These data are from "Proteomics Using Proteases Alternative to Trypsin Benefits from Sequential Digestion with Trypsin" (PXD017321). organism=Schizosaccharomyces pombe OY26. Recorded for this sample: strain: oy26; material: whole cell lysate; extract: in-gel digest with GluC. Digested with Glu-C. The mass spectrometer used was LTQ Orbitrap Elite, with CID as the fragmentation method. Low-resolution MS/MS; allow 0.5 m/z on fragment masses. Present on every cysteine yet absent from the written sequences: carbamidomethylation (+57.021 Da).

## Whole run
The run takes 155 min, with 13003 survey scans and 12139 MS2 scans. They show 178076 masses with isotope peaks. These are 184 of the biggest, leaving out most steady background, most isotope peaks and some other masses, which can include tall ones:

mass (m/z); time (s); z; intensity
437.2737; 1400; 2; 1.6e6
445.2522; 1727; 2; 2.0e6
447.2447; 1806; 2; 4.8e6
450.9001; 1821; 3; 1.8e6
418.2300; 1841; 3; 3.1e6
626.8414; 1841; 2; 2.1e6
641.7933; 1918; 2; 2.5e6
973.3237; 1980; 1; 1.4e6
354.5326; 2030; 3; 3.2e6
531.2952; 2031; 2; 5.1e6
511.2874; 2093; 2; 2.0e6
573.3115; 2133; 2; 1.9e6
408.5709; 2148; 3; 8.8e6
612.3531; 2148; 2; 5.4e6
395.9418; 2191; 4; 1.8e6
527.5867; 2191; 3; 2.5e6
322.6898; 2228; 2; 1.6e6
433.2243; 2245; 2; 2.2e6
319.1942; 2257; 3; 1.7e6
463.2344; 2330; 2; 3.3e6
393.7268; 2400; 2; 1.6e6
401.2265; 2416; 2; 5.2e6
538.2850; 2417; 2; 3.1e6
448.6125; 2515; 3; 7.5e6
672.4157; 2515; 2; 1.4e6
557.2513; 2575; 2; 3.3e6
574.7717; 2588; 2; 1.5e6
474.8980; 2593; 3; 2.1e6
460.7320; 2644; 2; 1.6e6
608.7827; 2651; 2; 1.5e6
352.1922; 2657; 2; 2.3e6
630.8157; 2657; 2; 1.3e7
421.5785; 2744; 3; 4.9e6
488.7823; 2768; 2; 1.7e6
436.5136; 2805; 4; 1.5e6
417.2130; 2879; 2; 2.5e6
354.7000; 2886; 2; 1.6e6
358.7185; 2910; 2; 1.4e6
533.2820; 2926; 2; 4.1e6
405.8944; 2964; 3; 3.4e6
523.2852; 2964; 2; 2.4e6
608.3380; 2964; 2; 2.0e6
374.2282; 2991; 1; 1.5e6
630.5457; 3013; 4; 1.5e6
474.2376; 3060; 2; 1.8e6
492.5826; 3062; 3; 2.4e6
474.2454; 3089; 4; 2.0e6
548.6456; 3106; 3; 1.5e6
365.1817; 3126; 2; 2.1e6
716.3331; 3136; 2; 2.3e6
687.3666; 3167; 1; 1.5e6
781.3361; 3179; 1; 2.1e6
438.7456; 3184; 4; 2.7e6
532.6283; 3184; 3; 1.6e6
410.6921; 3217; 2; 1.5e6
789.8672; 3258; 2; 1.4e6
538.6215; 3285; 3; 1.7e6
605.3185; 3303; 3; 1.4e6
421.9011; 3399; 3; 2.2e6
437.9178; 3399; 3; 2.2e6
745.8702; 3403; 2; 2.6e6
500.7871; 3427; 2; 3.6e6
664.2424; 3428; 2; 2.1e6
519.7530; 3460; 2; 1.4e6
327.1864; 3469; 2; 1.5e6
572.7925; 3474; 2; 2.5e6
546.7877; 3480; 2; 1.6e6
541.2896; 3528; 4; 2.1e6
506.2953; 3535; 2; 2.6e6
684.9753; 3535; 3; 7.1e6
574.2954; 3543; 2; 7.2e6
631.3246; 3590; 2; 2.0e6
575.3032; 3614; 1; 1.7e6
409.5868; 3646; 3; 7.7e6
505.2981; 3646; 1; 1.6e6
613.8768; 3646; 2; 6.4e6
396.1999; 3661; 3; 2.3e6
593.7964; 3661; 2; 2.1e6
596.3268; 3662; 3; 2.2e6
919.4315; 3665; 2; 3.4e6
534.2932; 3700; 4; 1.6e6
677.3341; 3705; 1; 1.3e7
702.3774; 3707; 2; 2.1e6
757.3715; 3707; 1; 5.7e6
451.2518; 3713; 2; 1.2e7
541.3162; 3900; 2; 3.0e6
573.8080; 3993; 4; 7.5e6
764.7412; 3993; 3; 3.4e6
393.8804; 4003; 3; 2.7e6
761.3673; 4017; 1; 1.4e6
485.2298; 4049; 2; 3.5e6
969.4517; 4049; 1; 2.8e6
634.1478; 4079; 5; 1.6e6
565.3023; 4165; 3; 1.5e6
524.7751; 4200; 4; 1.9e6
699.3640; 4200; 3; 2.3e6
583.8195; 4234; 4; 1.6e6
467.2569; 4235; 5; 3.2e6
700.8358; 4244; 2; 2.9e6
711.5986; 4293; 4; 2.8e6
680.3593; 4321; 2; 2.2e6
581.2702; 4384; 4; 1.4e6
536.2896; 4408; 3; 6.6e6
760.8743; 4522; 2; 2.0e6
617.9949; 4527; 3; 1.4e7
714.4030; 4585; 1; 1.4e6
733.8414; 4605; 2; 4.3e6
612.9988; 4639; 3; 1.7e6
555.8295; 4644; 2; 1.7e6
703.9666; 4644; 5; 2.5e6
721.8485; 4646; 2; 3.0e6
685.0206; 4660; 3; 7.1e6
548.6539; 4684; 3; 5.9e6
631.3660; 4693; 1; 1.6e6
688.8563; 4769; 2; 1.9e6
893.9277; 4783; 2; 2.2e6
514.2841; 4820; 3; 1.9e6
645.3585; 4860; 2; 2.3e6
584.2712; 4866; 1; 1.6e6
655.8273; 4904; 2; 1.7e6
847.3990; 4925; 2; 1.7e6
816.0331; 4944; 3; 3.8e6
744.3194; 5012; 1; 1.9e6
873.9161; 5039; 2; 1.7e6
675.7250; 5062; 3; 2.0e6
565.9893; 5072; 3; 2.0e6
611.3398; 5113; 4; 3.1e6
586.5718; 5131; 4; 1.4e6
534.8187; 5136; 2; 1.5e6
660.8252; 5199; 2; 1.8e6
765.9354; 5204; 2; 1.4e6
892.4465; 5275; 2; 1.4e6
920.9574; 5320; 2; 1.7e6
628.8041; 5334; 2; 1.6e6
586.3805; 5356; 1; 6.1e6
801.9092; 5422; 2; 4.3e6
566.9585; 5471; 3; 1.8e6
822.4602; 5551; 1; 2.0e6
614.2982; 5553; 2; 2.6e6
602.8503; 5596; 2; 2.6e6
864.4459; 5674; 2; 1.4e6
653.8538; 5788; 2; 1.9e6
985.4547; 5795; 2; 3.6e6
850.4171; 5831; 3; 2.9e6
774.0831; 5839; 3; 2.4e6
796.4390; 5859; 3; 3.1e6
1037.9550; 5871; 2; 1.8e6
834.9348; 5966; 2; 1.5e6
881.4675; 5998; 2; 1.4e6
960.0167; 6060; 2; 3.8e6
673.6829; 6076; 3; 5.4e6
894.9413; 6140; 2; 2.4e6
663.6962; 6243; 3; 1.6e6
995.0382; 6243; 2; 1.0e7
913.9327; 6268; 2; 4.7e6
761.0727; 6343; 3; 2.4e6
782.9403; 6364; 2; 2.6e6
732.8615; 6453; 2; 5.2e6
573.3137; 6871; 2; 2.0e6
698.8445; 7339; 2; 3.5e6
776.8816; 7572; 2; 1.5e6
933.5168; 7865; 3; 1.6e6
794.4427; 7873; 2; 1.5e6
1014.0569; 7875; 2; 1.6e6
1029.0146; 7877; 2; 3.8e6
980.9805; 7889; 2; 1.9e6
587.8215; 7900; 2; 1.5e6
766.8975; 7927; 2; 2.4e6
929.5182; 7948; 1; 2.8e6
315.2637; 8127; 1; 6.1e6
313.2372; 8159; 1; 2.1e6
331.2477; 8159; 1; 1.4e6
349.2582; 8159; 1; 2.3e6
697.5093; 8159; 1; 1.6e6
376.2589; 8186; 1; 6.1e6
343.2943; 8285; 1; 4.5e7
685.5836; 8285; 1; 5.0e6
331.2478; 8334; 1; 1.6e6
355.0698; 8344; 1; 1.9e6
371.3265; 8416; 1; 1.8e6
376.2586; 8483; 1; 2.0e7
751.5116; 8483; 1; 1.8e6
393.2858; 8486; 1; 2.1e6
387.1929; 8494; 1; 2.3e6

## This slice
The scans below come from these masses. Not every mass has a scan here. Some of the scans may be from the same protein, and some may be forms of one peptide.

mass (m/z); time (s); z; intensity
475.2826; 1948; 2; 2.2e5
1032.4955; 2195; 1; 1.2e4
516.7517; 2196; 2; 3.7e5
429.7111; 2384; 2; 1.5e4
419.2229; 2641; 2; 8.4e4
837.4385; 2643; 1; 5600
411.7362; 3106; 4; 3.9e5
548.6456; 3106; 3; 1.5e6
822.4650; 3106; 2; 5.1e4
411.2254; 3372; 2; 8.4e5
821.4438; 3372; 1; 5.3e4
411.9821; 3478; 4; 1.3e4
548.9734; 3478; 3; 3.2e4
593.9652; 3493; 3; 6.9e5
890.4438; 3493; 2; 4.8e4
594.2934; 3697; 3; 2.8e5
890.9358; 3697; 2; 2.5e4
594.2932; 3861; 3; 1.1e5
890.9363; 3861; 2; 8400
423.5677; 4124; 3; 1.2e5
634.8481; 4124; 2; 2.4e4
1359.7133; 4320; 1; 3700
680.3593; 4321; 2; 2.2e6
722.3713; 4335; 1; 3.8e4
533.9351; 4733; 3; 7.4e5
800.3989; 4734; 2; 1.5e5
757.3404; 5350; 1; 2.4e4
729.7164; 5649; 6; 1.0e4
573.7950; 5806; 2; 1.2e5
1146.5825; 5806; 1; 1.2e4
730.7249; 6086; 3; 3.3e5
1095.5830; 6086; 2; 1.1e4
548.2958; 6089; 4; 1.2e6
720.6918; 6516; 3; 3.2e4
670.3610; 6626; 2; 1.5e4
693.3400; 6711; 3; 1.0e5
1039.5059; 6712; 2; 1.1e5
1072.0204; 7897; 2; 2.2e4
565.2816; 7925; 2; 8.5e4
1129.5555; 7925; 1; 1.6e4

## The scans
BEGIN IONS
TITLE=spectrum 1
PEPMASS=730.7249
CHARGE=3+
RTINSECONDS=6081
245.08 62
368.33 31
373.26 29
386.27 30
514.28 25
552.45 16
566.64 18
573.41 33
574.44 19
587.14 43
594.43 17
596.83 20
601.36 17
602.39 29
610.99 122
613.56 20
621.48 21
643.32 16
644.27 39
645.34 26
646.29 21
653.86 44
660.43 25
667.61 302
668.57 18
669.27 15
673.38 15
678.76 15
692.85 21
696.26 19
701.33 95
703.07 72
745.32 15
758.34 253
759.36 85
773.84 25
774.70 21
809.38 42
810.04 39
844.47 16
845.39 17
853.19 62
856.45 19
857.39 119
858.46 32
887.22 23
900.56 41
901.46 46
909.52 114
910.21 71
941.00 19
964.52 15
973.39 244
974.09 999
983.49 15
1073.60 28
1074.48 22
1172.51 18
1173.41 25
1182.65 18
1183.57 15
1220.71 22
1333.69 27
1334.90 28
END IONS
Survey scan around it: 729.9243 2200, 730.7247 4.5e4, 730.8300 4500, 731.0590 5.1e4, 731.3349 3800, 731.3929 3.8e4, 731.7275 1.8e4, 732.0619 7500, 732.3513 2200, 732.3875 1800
Putative IDs: {"FLKFHDIDGFLVGGASLKPE": "99%"}
Protein: Triosephosphate isomerase (tpi1, P07669)
Interpreted peaks: {"y2+": 245.08, "y3+": 373.26, "y5+": 573.41, "b10++": 610.99, "b11++": 667.61, "b5+": 673.38, "y14-H2O++": 692.85, "y7+": 701.33, "y8+": 758.34, "b14++": 773.84, "b15++": 809.38, "b16++": 853.19, "y9+": 857.39, "y9+ isotope": 858.46, "b17-H2O++": 900.56, "b17++": 909.52, "b18++": 973.39, "b9+": 1073.60, "b9+ isotope": 1074.48, "b10+": 1220.71, "b11+": 1333.69}

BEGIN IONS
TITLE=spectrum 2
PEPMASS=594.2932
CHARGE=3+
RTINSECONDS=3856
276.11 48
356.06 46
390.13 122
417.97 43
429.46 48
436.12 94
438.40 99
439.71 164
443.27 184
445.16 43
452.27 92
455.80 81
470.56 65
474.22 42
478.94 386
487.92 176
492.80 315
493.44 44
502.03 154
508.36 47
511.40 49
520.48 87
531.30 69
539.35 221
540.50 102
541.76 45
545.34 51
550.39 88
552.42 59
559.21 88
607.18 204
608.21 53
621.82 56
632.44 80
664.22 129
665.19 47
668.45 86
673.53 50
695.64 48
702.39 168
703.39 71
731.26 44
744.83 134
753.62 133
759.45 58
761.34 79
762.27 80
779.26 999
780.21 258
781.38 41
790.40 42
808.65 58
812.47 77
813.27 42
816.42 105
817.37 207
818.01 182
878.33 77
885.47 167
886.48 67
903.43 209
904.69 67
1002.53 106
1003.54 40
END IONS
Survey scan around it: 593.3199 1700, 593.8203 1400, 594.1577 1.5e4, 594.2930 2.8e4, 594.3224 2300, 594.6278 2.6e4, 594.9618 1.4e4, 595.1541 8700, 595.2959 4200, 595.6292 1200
Putative IDs: {"GLRVIYGGSVN(deam)GGNCKE": "95%"}
Protein: Triosephosphate isomerase (tpi1, P07669)
Interpreted peaks: {"y2+": 276.11, "y7++": 390.13, "y3+": 436.12, "y8++": 439.71, "b9-H2O++": 443.27, "b9++": 452.27, "b10-H2O++": 492.80, "b10++": 502.03, "b5+": 539.35, "b5+ isotope": 540.50, "b11-H2O++": 550.39, "b11++": 559.21, "y5+": 607.18, "y5+ isotope": 608.21, "y12++": 621.82, "y6+": 664.22, "y6+ isotope": 665.19, "b14++": 673.53, "b6+": 702.39, "b6+ isotope": 703.39, "b15-NH3++ or b15-H2O++": 744.83, "b15++": 753.62, "b7+": 759.45, "y7-H2O+": 761.34, "y7-NH3+": 762.27, "y7+": 779.26, "y7+ isotope": 780.21, "b8+": 816.42, "b16++": 817.37, "y8+": 878.33, "b9-H2O+": 885.47, "b9-H2O+ isotope": 886.48, "b9+": 903.43, "b10+": 1002.53, "b10+ isotope": 1003.54}

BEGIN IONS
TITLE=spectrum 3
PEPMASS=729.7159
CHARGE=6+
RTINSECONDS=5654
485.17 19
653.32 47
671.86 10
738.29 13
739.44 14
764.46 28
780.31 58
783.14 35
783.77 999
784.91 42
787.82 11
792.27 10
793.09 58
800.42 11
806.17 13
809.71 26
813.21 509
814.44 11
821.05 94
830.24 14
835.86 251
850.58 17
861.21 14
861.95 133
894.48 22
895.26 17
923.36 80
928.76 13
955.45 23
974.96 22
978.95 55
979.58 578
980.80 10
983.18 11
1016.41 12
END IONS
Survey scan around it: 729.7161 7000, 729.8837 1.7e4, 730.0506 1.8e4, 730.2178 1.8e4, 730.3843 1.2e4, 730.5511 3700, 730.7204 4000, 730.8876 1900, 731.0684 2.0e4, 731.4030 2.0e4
Putative IDs: {"TVIFPQNMYLITTRQQVKKDIGVGAQNVFDKKN(deam)GAYTGE": "35%", "TVIFPQNMYLITTRQQVKKDIGVGAQN(deam)VFDKKNGAYTGE": "5%"}
Same sequence; the site is what is uncertain.
Protein: Triosephosphate isomerase (tpi1, P07669), if the peptide is right
Interpreted peaks, taking the likeliest candidate: none

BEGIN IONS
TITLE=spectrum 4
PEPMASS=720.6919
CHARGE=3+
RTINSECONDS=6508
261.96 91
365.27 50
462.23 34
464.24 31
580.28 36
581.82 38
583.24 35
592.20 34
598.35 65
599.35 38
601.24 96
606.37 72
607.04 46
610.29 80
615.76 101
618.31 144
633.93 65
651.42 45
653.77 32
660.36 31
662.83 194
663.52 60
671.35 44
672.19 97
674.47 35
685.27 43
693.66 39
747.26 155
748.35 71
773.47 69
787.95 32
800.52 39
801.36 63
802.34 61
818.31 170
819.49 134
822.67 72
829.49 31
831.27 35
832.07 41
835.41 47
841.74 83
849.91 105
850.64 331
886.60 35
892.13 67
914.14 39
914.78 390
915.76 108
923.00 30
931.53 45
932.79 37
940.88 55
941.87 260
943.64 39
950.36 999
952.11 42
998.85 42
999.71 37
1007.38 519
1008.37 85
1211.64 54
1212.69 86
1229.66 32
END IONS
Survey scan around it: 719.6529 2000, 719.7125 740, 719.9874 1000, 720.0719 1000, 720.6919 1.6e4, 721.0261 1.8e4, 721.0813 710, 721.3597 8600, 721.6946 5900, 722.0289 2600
Putative IDs: {"QGLTVVACIGETLAEREANE": "99%"}
Protein: Triosephosphate isomerase (tpi1, P07669)
Interpreted peaks: {"y2+": 261.96, "y4+": 462.23, "b6-H2O+": 580.28, "b6+": 598.35, "b12++": 615.76, "y5+": 618.31, "b7-H2O+": 651.42, "b13-H2O++": 662.83, "b13++": 672.19, "y6+": 747.26, "y6+ isotope": 748.35, "y7+": 818.31, "b8+": 829.49, "y15++": 831.27, "b16++": 849.91, "b17++": 914.78, "b18++": 950.36, "b19++": 1007.38, "b12+": 1229.66}

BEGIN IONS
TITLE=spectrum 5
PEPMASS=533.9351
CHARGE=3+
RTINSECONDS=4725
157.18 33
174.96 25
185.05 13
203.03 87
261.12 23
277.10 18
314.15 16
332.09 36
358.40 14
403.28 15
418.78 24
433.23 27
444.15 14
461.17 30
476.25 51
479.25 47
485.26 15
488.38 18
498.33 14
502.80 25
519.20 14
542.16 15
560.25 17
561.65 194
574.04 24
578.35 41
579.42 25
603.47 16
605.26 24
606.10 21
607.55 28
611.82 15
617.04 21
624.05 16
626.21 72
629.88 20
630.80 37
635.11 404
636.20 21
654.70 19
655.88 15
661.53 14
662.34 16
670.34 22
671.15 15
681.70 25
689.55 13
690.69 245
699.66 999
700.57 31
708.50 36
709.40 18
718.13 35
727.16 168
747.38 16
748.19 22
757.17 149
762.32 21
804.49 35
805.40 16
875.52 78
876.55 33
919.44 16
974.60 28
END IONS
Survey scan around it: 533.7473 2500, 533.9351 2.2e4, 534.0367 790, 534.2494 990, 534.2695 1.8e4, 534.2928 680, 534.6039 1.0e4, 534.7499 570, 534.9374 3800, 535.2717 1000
Putative IDs: {"SDEFVADKTKFALE": "99%"}
Protein: Triosephosphate isomerase (tpi1, P07669)
Interpreted peaks: {"b2+": 203.03, "y2+": 261.12, "y7++": 418.78, "y8++": 476.25, "y10++ or b10++": 561.65, "b5+": 578.35, "y5+": 607.55, "y11++ or b11++": 635.11, "b12++": 670.34, "y12++": 699.66, "y6+": 708.50, "y6+ isotope": 709.40, "b13++": 727.16, "y13++": 757.17}

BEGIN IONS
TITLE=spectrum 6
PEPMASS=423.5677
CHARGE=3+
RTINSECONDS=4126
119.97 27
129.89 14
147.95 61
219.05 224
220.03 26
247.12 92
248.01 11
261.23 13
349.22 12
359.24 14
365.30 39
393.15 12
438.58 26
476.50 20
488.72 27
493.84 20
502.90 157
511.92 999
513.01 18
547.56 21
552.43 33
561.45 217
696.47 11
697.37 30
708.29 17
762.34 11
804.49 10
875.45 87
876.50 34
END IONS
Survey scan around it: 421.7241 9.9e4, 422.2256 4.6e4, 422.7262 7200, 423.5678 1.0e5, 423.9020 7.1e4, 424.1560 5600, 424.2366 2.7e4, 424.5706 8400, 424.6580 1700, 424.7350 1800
Relative to scan 5, this peptide measures about 331.10 Da lighter. The peaks in common include that scan's y6+ and y8++. Moved by the same mass: scan 5's b5+ to 247.12 (b2+ here).
Putative IDs: {"FVADKTKFALE": "99%"}
Protein: Triosephosphate isomerase (tpi1, P07669)
Interpreted peaks: {"y1+": 147.95, "a2+": 219.05, "b2+": 247.12, "y8++": 476.50, "y9-H2O++": 502.90, "y9++": 511.92, "y6+": 708.29}

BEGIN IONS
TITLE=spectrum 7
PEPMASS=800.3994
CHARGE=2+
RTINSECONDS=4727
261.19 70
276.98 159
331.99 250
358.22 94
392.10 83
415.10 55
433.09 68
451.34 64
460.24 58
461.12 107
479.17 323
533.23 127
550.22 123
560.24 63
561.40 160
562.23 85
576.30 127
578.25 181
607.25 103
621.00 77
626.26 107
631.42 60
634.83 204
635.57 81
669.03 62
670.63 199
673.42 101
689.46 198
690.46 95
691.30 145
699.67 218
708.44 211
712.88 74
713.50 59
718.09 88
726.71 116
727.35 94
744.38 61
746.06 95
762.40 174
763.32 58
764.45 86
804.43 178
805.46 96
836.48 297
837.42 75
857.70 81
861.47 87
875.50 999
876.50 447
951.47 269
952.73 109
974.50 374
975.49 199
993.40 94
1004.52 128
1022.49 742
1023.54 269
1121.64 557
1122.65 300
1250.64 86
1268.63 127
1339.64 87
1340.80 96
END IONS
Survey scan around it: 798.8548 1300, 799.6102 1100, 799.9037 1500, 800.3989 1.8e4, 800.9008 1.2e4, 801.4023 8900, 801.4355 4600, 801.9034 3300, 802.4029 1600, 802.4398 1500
Same neutral mass as scan 5, at another charge and at about the same time. Recurring here: scan 5's b5+, y2+, y5+ and y6+.
Putative IDs: {"SDEFVADKTKFALE": "99%"}
Protein: Triosephosphate isomerase (tpi1, P07669)
Interpreted peaks: {"y2+": 261.19, "b3+ or y3+": 331.99, "a4+": 451.34, "b4-H2O+": 461.12, "b4+ or y4+": 479.17, "a5+": 550.22, "b5-H2O+": 560.24, "y10++ or b10++": 561.40, "b5+": 578.25, "y5+": 607.25, "b6-H2O+": 631.42, "y11++ or b11++": 634.83, "y6+": 708.44, "b7+": 764.45, "y7+": 836.48, "y7+ isotope": 837.42, "y8+": 951.47, "b9+": 993.40, "y9-H2O+": 1004.52, "y9+": 1022.49, "y9+ isotope": 1023.54, "y10+": 1121.64, "y10+ isotope": 1122.65, "b11-H2O+ or y11-H2O+": 1250.64, "b11+ or y11+": 1268.63, "b12+": 1339.64}

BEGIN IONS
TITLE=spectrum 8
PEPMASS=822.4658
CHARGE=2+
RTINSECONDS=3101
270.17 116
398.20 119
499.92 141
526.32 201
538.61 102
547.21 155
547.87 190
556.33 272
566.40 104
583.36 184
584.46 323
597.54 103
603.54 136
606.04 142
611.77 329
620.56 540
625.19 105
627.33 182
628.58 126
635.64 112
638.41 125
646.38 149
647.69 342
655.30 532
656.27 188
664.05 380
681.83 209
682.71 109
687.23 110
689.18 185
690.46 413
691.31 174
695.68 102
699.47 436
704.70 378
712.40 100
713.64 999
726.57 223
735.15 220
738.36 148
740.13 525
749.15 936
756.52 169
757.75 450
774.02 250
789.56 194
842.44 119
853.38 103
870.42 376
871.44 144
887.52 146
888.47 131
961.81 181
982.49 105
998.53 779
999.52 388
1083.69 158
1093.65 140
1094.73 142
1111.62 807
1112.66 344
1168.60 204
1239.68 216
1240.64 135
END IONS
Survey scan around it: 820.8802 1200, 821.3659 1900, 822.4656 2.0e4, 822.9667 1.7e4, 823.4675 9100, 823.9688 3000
Putative IDs: {"IRKWATNKLGASVAE": "99%"}
Protein: Triosephosphate isomerase (tpi1, P07669)
Interpreted peaks: {"b2+": 270.17, "b3+": 398.20, "b8++": 499.92, "a4+": 556.33, "b11++": 620.56, "a5+": 627.33, "b5-NH3+": 638.41, "y7+": 646.38, "b5+": 655.30, "b5+ isotope": 656.27, "b12++": 664.05, "b13++": 713.64, "b6-H2O+": 738.36, "b14++": 749.15, "b6+": 756.52, "a7+": 842.44, "b7-NH3+": 853.38, "b7+": 870.42, "b7+ isotope": 871.44, "b8+": 998.53, "b8+ isotope": 999.52, "b9-H2O+": 1093.65, "b9+": 1111.62, "b9+ isotope": 1112.66, "b10+": 1168.60, "b11+": 1239.68, "b11+ isotope": 1240.64}

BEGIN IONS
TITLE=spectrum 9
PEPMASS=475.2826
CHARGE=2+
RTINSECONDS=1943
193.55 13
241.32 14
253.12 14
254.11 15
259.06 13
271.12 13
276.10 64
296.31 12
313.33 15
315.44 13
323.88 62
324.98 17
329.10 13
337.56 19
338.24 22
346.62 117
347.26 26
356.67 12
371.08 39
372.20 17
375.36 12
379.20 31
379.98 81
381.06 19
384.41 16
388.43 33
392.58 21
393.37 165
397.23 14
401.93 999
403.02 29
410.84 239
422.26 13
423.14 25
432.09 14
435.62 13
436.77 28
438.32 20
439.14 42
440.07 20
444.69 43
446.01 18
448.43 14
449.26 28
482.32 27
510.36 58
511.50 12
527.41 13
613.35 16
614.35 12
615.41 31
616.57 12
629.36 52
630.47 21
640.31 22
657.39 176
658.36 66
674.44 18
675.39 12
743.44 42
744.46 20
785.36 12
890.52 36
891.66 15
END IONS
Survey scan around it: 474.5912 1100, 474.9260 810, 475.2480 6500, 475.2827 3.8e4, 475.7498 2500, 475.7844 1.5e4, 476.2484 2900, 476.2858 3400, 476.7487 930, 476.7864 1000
Putative IDs: {"RRTIFKE": "80%"}
Protein: Triosephosphate isomerase (tpi1, P07669), if the peptide is right
Interpreted peaks: {"y2+": 276.10, "b6++": 401.93, "y3+": 423.14, "b4-NH3+": 510.36, "b4-NH3+ isotope": 511.50, "b5-NH3+": 657.39, "b5-NH3+ isotope": 658.36}

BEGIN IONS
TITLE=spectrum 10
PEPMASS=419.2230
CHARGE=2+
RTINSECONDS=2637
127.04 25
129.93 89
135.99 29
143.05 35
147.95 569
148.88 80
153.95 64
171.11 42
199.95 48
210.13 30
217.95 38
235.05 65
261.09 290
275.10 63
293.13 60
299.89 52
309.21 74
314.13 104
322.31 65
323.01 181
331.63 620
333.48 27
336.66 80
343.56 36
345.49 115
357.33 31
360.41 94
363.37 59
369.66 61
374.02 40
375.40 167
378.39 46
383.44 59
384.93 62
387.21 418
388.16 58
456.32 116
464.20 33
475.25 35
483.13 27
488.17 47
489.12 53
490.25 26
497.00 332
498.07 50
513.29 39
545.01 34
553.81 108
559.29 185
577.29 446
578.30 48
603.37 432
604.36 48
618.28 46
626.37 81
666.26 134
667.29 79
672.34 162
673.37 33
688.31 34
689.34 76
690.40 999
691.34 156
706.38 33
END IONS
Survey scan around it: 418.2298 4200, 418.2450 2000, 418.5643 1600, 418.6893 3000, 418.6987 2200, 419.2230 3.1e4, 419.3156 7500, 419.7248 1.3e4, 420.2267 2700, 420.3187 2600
Putative IDs: {"SM(ox)KTIIE": "99%"}
Protein: Triosephosphate isomerase (tpi1, P07669)
Interpreted peaks: {"y1+": 147.95, "b2+": 235.05, "y2+": 261.09, "b4+": 464.20, "y4+": 475.25, "b5-H2O+": 559.29, "b5+": 577.29, "b5+ isotope": 578.30, "y5+": 603.37, "y5+ isotope": 604.36, "b6-H2O+": 672.34, "b6+": 690.40, "b6+ isotope": 691.34}

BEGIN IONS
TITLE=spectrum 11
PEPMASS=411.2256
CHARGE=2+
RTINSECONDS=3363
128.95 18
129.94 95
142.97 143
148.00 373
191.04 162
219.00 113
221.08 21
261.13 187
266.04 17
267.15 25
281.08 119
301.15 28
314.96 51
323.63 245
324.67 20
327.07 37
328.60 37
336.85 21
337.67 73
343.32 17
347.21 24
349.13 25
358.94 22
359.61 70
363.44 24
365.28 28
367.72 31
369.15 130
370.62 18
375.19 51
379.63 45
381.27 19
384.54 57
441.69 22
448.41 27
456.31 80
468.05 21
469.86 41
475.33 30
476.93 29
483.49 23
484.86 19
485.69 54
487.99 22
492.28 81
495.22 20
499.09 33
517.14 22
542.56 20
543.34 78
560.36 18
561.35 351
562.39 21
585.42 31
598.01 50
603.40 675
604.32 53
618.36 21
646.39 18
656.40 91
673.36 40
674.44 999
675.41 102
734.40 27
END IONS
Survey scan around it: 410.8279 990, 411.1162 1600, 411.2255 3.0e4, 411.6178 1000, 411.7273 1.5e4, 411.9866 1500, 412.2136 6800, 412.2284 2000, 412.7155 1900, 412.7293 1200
Against scan 10, the neutral mass is about 15.99 Da lighter. Recurring here: that scan's y1+, y2+, y4+ and y5+. Moved by the same mass: that scan's b2+ to 219.00, b5+ to 561.35, b6+ to 674.44.
Putative IDs: {"SMKTIIE": "99%"}
Protein: Triosephosphate isomerase (tpi1, P07669)
Interpreted peaks: {"y1+": 148.00, "a2+": 191.04, "b2+": 219.00, "y2+": 261.13, "b5++": 281.08, "b3+": 347.21, "y4+": 475.33, "b5-H2O+": 543.34, "b5+": 561.35, "b5+ isotope": 562.39, "y5-H2O+": 585.42, "y5+": 603.40, "y5+ isotope": 604.32, "b6-H2O+": 656.40, "b6+": 674.44, "b6+ isotope": 675.41, "y6+": 734.40}

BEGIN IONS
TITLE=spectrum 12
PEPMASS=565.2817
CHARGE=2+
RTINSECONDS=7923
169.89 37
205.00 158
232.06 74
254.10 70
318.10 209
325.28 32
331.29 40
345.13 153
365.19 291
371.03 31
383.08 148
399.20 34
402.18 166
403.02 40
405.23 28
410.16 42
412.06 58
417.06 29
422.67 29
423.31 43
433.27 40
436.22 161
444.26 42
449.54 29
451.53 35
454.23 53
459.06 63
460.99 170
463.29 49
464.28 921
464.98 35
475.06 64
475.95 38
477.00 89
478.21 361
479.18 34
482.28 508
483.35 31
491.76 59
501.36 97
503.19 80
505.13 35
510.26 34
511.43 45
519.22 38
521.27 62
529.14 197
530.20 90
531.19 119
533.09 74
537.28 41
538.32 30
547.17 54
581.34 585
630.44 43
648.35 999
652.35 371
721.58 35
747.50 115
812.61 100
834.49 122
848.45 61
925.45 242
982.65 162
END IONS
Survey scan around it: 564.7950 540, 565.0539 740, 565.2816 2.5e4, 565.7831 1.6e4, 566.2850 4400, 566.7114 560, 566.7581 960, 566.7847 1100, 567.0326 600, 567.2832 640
Putative IDs: {"(pyro)-QGLTVVACIGE": "99%"}
Protein: Triosephosphate isomerase (tpi1, P07669)
Interpreted peaks: {"y2+": 205.00, "a3+": 254.10, "y3+": 318.10, "b4-H2O+": 365.19, "b4+": 383.08, "b5-H2O+": 464.28, "y4+": 478.21, "y4+ isotope": 479.18, "b5+": 482.28, "b5+ isotope": 483.35, "y5-H2O+": 531.19, "b6+": 581.34, "y6-H2O+": 630.44, "y6+": 648.35, "b7+": 652.35, "y7+": 747.50, "b8+": 812.61, "y8+": 848.45, "b9+": 925.45, "b10+": 982.65}

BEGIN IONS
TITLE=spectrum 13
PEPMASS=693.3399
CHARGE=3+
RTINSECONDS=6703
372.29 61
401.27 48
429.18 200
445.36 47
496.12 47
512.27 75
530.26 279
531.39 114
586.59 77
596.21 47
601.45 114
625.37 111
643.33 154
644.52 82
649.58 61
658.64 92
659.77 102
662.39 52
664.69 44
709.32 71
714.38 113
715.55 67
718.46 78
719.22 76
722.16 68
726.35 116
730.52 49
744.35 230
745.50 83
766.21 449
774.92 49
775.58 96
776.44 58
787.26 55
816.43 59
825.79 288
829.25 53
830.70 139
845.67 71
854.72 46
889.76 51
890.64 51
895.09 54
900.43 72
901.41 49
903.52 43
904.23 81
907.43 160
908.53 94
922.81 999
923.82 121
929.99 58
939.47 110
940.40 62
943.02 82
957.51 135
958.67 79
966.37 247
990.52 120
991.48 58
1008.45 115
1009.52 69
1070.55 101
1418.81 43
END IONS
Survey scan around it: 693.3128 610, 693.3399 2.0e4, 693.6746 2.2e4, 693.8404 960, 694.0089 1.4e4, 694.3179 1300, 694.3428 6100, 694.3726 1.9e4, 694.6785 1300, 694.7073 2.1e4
Putative IDs: {"NSAQSLIDAGITYTLTGHSE": "99%"}
Protein: Triosephosphate isomerase (tpi1, P07669)
Interpreted peaks: {"y3+": 372.29, "b4+": 401.27, "y4+": 429.18, "y5-H2O+": 512.27, "y5+": 530.26, "y5+ isotope": 531.39, "b6+": 601.45, "y12++ or y6-H2O+": 625.37, "y6+": 643.33, "y6+ isotope": 644.52, "b14-H2O++": 709.32, "b7+": 714.38, "b7+ isotope": 715.55, "b14++": 718.46, "y7-H2O+": 726.35, "y7+": 744.35, "y7+ isotope": 745.50, "b15-H2O++": 766.21, "b15++": 774.92, "b16-H2O++": 816.43, "b16++": 825.79, "y16-H2O++": 830.70, "b9+": 900.43, "b9+ isotope": 901.41, "y17++": 903.52, "y8+": 907.43, "y8+ isotope": 908.53, "b18++": 922.81, "y18-H2O++": 929.99, "b10+": 957.51, "b10+ isotope": 958.67, "b19++": 966.37, "y9-H2O+": 990.52, "y9-H2O+ isotope": 991.48, "y9+": 1008.45, "y9+ isotope": 1009.52, "b11+": 1070.55}

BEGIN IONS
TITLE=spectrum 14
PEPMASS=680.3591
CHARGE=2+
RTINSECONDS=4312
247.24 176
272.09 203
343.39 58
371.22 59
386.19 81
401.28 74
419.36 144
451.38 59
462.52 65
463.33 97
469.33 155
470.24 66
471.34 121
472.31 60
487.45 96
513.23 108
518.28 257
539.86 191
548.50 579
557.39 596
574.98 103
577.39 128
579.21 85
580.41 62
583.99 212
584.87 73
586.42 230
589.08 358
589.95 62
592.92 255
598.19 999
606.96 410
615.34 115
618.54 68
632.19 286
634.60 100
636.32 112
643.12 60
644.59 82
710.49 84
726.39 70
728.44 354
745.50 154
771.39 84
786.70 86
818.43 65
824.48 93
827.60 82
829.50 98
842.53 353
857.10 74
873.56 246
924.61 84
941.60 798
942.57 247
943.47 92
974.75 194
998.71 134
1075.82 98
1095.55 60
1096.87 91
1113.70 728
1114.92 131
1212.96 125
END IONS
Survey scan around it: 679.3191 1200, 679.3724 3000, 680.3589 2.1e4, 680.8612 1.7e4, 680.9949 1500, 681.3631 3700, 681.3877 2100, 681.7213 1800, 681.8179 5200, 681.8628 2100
Putative IDs: {"GLNTTKLNVGDVE": "99%"}
Protein: Triosephosphate isomerase (tpi1, P07669)
Interpreted peaks: {"y2+": 247.24, "b4+": 386.19, "y4-H2O+": 401.28, "y4+": 419.36, "b5-H2O+": 469.33, "b9++": 471.34, "b5+": 487.45, "y5+": 518.28, "b11++": 557.39, "b12++": 606.96, "y6-NH3+ or b6+": 615.34, "y12-H2O++": 643.12, "b7-H2O+": 710.49, "b7+": 728.44, "y7+": 745.50, "b8-H2O+": 824.48, "b8+": 842.53, "y8+": 873.56, "b9-NH3+": 924.61, "b9+": 941.60, "b9+ isotope": 942.57, "y9+": 974.75, "b10+": 998.71, "b11-H2O+": 1095.55, "b11+": 1113.70}

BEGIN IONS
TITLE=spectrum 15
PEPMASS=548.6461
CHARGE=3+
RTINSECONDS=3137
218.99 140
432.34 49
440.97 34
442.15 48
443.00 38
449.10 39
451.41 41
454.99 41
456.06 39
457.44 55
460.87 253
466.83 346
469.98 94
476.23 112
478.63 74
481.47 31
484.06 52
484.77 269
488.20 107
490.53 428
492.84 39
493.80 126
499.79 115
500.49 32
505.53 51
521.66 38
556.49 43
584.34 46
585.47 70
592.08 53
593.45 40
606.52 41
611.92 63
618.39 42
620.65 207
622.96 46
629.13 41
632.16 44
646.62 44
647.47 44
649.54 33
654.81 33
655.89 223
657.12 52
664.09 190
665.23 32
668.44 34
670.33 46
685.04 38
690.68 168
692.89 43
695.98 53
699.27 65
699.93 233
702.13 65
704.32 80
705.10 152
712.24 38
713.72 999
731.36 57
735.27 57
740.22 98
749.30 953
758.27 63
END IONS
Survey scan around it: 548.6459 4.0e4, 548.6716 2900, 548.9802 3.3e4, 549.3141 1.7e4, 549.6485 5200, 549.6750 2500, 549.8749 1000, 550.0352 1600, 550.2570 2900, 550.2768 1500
Same neutral mass as scan 8, in a different charge state. Recurring here: scan 8's b11++, b12++, b13++ and b14++.
Putative IDs: {"IRKWATNKLGASVAE": "99%"}
Protein: Triosephosphate isomerase (tpi1, P07669)
Interpreted peaks: {"y2+": 218.99, "y5+": 476.23, "b8++ or b14+++": 499.79, "b4+": 584.34, "b11++": 620.65, "b12++": 664.09, "b13++": 713.72, "b14-H2O++": 740.22, "b14++": 749.30}

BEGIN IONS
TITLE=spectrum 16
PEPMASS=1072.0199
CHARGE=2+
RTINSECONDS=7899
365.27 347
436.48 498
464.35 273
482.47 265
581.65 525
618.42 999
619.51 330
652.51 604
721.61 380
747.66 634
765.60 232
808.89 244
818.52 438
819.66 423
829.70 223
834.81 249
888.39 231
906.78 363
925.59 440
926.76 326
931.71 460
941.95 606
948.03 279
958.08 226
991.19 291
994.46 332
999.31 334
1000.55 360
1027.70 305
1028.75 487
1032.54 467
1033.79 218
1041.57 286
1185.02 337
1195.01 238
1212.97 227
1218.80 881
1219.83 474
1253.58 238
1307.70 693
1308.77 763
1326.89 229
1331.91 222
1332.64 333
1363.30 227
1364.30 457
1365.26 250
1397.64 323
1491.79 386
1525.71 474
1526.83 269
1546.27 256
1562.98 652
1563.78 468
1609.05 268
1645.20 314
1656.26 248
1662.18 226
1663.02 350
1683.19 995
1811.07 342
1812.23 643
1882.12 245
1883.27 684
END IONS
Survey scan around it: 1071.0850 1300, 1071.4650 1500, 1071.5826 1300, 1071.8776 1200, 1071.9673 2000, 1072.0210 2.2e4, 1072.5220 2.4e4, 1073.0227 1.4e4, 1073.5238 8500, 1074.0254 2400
Compared with scan 4, this peptide measures about 17.03 Da lighter. Shared peaks include that scan's y5+, y6+ and y7+. Shifted by that mass: scan 4's b12+ to 1212.97.
Putative IDs: {"(pyro)-QGLTVVACIGETLAEREANE": "99%"}
Protein: Triosephosphate isomerase (tpi1, P07669)
Interpreted peaks: {"b4-H2O+": 365.27, "b5-H2O+": 464.35, "b5+": 482.47, "b6+ or y10++": 581.65, "y5+": 618.42, "y5+ isotope": 619.51, "b7+": 652.51, "y6+": 747.66, "y7+": 818.52, "b9+": 925.59, "b9+ isotope": 926.76, "y8+ or y17++": 931.71, "y9+": 1032.54, "b12+": 1212.97, "y11+": 1218.80, "y11+ isotope": 1219.83, "y12+": 1331.91, "y13+": 1491.79, "b15+": 1525.71, "b15+ isotope": 1526.83, "y14+": 1562.98, "y14+ isotope": 1563.78, "y15+": 1662.18, "b17+": 1811.07, "b18+": 1882.12}

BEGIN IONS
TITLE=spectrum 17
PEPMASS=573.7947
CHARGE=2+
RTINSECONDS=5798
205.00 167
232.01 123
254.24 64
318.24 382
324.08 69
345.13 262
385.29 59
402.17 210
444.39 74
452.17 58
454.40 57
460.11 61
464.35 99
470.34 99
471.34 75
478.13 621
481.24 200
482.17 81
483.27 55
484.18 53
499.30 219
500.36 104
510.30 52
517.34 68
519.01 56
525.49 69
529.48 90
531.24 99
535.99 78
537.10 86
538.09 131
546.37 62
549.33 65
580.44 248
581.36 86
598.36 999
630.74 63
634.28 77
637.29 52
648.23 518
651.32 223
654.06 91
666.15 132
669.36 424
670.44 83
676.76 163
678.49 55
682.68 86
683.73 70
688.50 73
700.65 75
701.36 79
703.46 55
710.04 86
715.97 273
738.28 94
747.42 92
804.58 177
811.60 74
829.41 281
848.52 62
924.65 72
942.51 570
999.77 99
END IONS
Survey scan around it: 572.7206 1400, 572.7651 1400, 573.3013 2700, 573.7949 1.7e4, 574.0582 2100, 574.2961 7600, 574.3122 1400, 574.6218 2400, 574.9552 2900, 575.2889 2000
Against scan 12, this peptide measures about 17.03 Da heavier. The peaks in common include that scan's y2+, y3+, y4+, y6+, y7+ and y8+. Moved by the same mass: scan 12's b5+ to 499.30, b6+ to 598.36, b7+ to 669.36, b8+ to 829.41, b9+ to 942.51.
Putative IDs: {"QGLTVVACIGE": "99%"}
Protein: Triosephosphate isomerase (tpi1, P07669)
Interpreted peaks: {"y2+": 205.00, "y3+": 318.24, "y4-H2O+": 460.11, "y4+": 478.13, "b5-H2O+": 481.24, "b5-H2O+ isotope": 482.17, "b5+": 499.30, "y5-H2O+": 531.24, "y5+": 549.33, "b6+": 598.36, "y6+": 648.23, "b7-H2O+": 651.32, "b7+": 669.36, "b7+ isotope": 670.44, "y7+": 747.42, "b8+": 829.41, "y8+": 848.52, "b9+": 942.51}

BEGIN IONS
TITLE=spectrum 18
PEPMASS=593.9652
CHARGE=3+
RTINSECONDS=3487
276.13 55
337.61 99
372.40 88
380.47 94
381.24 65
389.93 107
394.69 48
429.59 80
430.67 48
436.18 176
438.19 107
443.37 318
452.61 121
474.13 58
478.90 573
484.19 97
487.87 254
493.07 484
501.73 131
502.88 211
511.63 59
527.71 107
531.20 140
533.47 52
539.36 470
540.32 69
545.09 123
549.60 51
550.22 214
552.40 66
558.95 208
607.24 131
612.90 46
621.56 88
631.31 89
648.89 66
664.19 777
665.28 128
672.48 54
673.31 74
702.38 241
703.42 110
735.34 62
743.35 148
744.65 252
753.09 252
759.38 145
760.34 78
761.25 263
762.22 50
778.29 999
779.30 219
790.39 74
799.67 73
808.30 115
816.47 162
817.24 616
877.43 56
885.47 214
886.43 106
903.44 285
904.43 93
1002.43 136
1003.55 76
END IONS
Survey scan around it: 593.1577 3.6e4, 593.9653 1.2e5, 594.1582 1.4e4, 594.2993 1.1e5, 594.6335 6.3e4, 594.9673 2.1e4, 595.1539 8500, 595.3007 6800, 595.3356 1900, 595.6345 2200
Compared with scan 2, this peptide measures about 0.98 Da lighter. Recurring here: that scan's b11++, b14++, b16++, y2+, y3+, y5+, y6+ and y12++.
Putative IDs: {"GLRVIYGGSVNGGNCKE": "99%"}
Protein: Triosephosphate isomerase (tpi1, P07669)
Interpreted peaks: {"y2+": 276.13, "b7++": 380.47, "y3+": 436.18, "b9-H2O++": 443.37, "b10++": 501.73, "b5+": 539.36, "b5+ isotope": 540.32, "y4+": 550.22, "b11++": 558.95, "y5+": 607.24, "y12++": 621.56, "y6+": 664.19, "y6+ isotope": 665.28, "b14++": 673.31, "b6+": 702.38, "b6+ isotope": 703.42, "b15++": 753.09, "b7+": 759.38, "y7-NH3+": 761.25, "y7-NH3+ isotope": 762.22, "y7+": 778.29, "y7+ isotope": 779.30, "b8+": 816.47, "b16++": 817.24, "y8+": 877.43, "b9-H2O+": 885.47, "b9-H2O+ isotope": 886.43, "b9+": 903.44, "b9+ isotope": 904.43}

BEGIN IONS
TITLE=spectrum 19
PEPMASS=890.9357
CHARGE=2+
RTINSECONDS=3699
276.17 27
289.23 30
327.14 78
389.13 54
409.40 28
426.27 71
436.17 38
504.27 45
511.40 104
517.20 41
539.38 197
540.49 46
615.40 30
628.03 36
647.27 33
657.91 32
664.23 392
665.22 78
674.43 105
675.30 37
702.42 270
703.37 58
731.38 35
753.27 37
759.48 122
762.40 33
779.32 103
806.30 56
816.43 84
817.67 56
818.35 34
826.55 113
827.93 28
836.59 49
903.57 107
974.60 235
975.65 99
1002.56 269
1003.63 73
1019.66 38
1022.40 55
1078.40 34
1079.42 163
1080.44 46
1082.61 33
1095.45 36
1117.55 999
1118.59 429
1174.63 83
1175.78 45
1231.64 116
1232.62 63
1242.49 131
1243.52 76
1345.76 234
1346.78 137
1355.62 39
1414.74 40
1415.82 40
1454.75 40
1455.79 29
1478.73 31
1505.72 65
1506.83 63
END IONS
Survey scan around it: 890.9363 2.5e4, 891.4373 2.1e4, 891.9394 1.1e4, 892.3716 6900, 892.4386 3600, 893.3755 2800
The same neutral mass as scan 2, in a different charge state, but 3 min earlier. Shared peaks include scan 2's b7+, b8+, b9+, b10+, y2+, y3+, y6+ and y7+.
Putative IDs: {"GLRVIYGGSVN(deam)GGNCKE": "99%"}
Protein: Triosephosphate isomerase (tpi1, P07669)
Interpreted peaks: {"y2+": 276.17, "b3+": 327.14, "b4+": 426.27, "y3+": 436.17, "a5+": 511.40, "b5+": 539.38, "b5+ isotope": 540.49, "y6-NH3+": 647.27, "y6+": 664.23, "y6+ isotope": 665.22, "a6+": 674.43, "b6+": 702.42, "b6+ isotope": 703.37, "a7+": 731.38, "b7+": 759.48, "y7+": 779.32, "b8+": 816.43, "b9+": 903.57, "a10+": 974.60, "b10+": 1002.56, "b10+ isotope": 1003.63, "y10+": 1022.40, "y11+": 1079.42, "y11+ isotope": 1080.44, "b11+": 1117.55, "b11+ isotope": 1118.59, "b12+": 1174.63, "b12+ isotope": 1175.78, "b13+": 1231.64, "b13+ isotope": 1232.62, "y12+": 1242.49, "y12+ isotope": 1243.52, "b14+": 1345.76, "b14+ isotope": 1346.78, "y13+": 1355.62, "y14+": 1454.75, "y14+ isotope": 1455.79, "b15+": 1505.72, "b15+ isotope": 1506.83}

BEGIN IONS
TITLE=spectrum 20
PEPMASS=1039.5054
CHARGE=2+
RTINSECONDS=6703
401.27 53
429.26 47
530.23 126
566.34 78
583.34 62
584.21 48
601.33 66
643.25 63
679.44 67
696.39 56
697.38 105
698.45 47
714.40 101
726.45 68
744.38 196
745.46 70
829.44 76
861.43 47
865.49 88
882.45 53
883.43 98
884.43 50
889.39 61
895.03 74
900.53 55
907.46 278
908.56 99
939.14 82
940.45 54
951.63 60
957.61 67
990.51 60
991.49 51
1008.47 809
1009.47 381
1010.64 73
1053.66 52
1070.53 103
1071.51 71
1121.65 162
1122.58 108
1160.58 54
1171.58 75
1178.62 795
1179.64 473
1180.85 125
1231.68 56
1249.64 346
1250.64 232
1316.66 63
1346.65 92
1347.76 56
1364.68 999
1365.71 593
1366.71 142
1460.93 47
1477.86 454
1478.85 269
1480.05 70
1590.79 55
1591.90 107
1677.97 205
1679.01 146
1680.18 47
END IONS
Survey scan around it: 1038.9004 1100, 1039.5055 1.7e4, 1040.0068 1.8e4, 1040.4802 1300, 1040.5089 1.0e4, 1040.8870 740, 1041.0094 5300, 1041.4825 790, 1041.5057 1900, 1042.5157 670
The same neutral mass as scan 13, in a different charge state and at about the same time. The peaks in common include scan 13's b10+, b11+, y4+, y5+, y6+, y7+, y8+ and y9+.
Putative IDs: {"NSAQSLIDAGITYTLTGHSE": "99%"}
Protein: Triosephosphate isomerase (tpi1, P07669)
Interpreted peaks: {"b4+": 401.27, "y4+": 429.26, "y5+": 530.23, "b6-H2O+": 583.34, "b6+": 601.33, "y6+": 643.25, "b7-H2O+": 696.39, "b7-NH3+": 697.38, "b7-NH3+ isotope": 698.45, "b7+": 714.40, "y7-H2O+": 726.45, "y7+": 744.38, "y7+ isotope": 745.46, "b8+": 829.44, "b9-H2O+": 882.45, "b9-NH3+": 883.43, "b9-NH3+ isotope": 884.43, "y8-H2O+": 889.39, "b9+": 900.53, "y8+": 907.46, "y8+ isotope": 908.56, "y18++": 939.14, "b10-NH3+": 940.45, "b10+": 957.61, "y9-H2O+": 990.51, "y9+": 1008.47, "y9+ isotope": 1009.47, "b11-NH3+": 1053.66, "b11+": 1070.53, "b11+ isotope": 1071.51, "y10+": 1121.65, "y10+ isotope": 1122.58, "y11-H2O+": 1160.58, "b12+": 1171.58, "y11+": 1178.62, "y11+ isotope": 1179.64, "y12-H2O+": 1231.68, "y12+": 1249.64, "y12+ isotope": 1250.64, "b13-H2O+": 1316.66, "y13-H2O+": 1346.65, "y13-H2O+ isotope": 1347.76, "y13+": 1364.68, "y13+ isotope": 1365.71, "y14+": 1477.86, "y14+ isotope": 1478.85, "y15+": 1590.79, "y16+": 1677.97, "y16+ isotope": 1679.01}

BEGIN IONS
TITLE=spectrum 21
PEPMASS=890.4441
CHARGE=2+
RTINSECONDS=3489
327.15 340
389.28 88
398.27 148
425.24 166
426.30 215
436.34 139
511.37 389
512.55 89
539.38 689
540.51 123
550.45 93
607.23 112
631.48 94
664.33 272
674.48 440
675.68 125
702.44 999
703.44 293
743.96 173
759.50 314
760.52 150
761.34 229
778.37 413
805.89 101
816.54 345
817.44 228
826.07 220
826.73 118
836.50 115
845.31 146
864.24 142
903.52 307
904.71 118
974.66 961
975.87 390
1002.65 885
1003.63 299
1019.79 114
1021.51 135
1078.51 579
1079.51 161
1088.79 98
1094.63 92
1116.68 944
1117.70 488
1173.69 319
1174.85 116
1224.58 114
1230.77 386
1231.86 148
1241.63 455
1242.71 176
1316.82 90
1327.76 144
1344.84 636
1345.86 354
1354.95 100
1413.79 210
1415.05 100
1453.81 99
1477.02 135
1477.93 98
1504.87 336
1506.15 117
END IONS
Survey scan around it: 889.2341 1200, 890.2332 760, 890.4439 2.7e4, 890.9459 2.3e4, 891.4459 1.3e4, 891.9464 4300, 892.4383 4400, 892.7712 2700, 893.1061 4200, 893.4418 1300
The same neutral mass as scan 18, in a different charge state and at about the same time. The peaks in common include scan 18's b6+, b7+, b8+, b9+, y3+, y5+, y6+ and y7+.
Putative IDs: {"GLRVIYGGSVNGGNCKE": "99%"}
Protein: Triosephosphate isomerase (tpi1, P07669)
Interpreted peaks: {"b3+": 327.15, "a4+": 398.27, "b4+": 426.30, "y3+": 436.34, "y10++": 511.37, "b5+": 539.38, "b5+ isotope": 540.51, "y5+": 607.23, "y6+": 664.33, "a6+": 674.48, "b6+": 702.44, "b6+ isotope": 703.44, "b7+": 759.50, "b7+ isotope": 760.52, "y7-NH3+": 761.34, "y7+": 778.37, "b8+": 816.54, "b8+ isotope": 817.44, "b9+": 903.52, "b9+ isotope": 904.71, "b10+": 1002.65, "b10+ isotope": 1003.63, "y10+": 1021.51, "y11+": 1078.51, "y11+ isotope": 1079.51, "b11+": 1116.68, "b11+ isotope": 1117.70, "b12+": 1173.69, "b12+ isotope": 1174.85, "y12-NH3+": 1224.58, "b13+": 1230.77, "b13+ isotope": 1231.86, "y12+": 1241.63, "y12+ isotope": 1242.71, "b14-NH3+": 1327.76, "b14+": 1344.84, "b14+ isotope": 1345.86, "y14+": 1453.81, "b15+": 1504.87}

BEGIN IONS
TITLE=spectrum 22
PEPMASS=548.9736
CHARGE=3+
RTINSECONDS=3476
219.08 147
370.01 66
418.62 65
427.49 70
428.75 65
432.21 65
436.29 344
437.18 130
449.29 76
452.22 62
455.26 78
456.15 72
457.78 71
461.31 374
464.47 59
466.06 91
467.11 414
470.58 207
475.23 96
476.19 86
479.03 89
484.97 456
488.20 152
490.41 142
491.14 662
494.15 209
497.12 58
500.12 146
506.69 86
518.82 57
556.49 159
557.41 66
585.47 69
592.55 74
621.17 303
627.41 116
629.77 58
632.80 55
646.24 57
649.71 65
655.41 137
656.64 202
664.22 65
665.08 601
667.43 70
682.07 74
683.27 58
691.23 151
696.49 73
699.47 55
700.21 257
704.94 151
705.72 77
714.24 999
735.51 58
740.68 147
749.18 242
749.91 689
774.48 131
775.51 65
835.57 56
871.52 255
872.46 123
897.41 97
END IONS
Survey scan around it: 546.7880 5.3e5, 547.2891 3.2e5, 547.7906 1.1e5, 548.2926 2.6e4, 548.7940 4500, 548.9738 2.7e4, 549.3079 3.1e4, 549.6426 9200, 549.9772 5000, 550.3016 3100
Putative IDs: {"IRKWATN(deam)KLGASVAE": "95%"}
Protein: Triosephosphate isomerase (tpi1, P07669)
Interpreted peaks: {"y2+": 219.08, "b7++": 436.29, "b14+++ or b8++": 500.12, "b10++": 585.47, "b11++": 621.17, "a5+": 627.41, "y7+": 646.24, "b5+": 655.41, "b13-H2O++": 704.94, "b13++": 714.24, "b14-H2O++": 740.68, "b14++": 749.91, "y8+": 774.48, "y8+ isotope": 775.51, "b7+": 871.52, "b7+ isotope": 872.46}

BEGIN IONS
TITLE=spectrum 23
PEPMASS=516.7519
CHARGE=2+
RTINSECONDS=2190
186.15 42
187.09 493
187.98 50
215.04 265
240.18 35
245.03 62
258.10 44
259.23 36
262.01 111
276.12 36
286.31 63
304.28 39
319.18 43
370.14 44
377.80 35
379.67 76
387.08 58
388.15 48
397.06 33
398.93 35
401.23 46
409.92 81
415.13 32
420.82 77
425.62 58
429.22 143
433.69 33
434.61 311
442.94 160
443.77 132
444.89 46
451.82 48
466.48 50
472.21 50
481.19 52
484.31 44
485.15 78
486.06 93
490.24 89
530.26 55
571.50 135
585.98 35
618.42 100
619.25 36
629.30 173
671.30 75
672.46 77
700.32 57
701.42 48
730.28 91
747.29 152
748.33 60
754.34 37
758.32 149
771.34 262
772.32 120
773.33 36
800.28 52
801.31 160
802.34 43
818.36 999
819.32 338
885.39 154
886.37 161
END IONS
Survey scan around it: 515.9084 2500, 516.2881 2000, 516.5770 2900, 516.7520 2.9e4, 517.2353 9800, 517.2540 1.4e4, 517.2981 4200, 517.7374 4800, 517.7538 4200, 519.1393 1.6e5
Relative to scan 4, this peptide measures about 1127.56 Da lighter. Shared peaks include that scan's y2+, y5+, y6+ and y7+.
Putative IDs: {"TLAEREANE": "99%"}
Protein: Triosephosphate isomerase (tpi1, P07669)
Interpreted peaks: {"a2+": 187.09, "b2+": 215.04, "y2-NH3+": 245.03, "a3+": 258.10, "y2+": 262.01, "y7++": 409.92, "b4+": 415.13, "y5+": 618.42, "y5+ isotope": 619.25, "b6+": 700.32, "y6-NH3+": 730.28, "y6+": 747.29, "y6+ isotope": 748.33, "b7-NH3+": 754.34, "b7+": 771.34, "b7+ isotope": 772.32, "y7-H2O+": 800.28, "y7-NH3+": 801.31, "y7-NH3+ isotope": 802.34, "y7+": 818.36, "y7+ isotope": 819.32, "b8+": 885.39}

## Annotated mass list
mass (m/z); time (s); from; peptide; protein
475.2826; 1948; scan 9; RRTIFKE (uncertain); tpi1, if the peptide is right
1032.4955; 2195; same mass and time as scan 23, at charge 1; TLAEREANE; tpi1
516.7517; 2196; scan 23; TLAEREANE; tpi1
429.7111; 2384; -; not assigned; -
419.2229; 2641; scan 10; SM(ox)KTIIE; tpi1
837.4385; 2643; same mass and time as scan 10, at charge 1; SM(ox)KTIIE; tpi1
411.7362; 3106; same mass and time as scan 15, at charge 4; IRKWATNKLGASVAE; tpi1
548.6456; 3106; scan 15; IRKWATNKLGASVAE; tpi1
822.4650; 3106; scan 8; IRKWATNKLGASVAE; tpi1
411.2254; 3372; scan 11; SMKTIIE; tpi1
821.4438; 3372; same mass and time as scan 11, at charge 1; SMKTIIE; tpi1
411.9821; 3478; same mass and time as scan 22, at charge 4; IRKWATN(deam)KLGASVAE; tpi1
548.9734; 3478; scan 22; IRKWATN(deam)KLGASVAE; tpi1
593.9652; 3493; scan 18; GLRVIYGGSVNGGNCKE; tpi1
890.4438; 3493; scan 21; GLRVIYGGSVNGGNCKE; tpi1
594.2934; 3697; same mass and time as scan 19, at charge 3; GLRVIYGGSVN(deam)GGNCKE; tpi1
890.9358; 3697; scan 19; GLRVIYGGSVN(deam)GGNCKE; tpi1
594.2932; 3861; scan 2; GLRVIYGGSVN(deam)GGNCKE; tpi1
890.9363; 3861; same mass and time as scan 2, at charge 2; GLRVIYGGSVN(deam)GGNCKE; tpi1
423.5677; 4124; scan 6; FVADKTKFALE; tpi1
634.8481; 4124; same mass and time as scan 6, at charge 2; FVADKTKFALE; tpi1
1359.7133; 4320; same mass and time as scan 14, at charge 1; GLNTTKLNVGDVE; tpi1
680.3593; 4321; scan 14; GLNTTKLNVGDVE; tpi1
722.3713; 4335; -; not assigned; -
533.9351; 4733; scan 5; SDEFVADKTKFALE; tpi1
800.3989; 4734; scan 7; SDEFVADKTKFALE; tpi1
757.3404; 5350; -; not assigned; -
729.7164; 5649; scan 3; TVIFPQNMYLITTRQQVKKDIGVGAQNVFDKKN(deam)GAYTGE (only a guess); tpi1, if the peptide is right
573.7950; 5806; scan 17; QGLTVVACIGE; tpi1
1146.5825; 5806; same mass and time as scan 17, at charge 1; QGLTVVACIGE; tpi1
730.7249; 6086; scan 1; FLKFHDIDGFLVGGASLKPE; tpi1
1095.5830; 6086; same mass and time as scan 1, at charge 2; FLKFHDIDGFLVGGASLKPE; tpi1
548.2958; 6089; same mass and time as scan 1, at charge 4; FLKFHDIDGFLVGGASLKPE; tpi1
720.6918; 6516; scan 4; QGLTVVACIGETLAEREANE; tpi1
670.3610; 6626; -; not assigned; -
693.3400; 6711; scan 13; NSAQSLIDAGITYTLTGHSE; tpi1
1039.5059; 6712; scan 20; NSAQSLIDAGITYTLTGHSE; tpi1
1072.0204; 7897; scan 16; (pyro)-QGLTVVACIGETLAEREANE; tpi1
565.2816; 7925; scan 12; (pyro)-QGLTVVACIGE; tpi1
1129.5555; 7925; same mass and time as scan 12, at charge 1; (pyro)-QGLTVVACIGE; tpi1

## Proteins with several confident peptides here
- Scans 1, 2, 4, 5, 6, 7, 8, 10, 11, 12, 13, 14, 15, 16, 17, 18, 19, 20, 21, 22 and 23: 11 peptides of Triosephosphate isomerase (tpi1, P07669). These scans cover residues 19-38, 78-97, 105-138 and 188-239 of its 249 residues. Scans 3 and 9 may belong here too.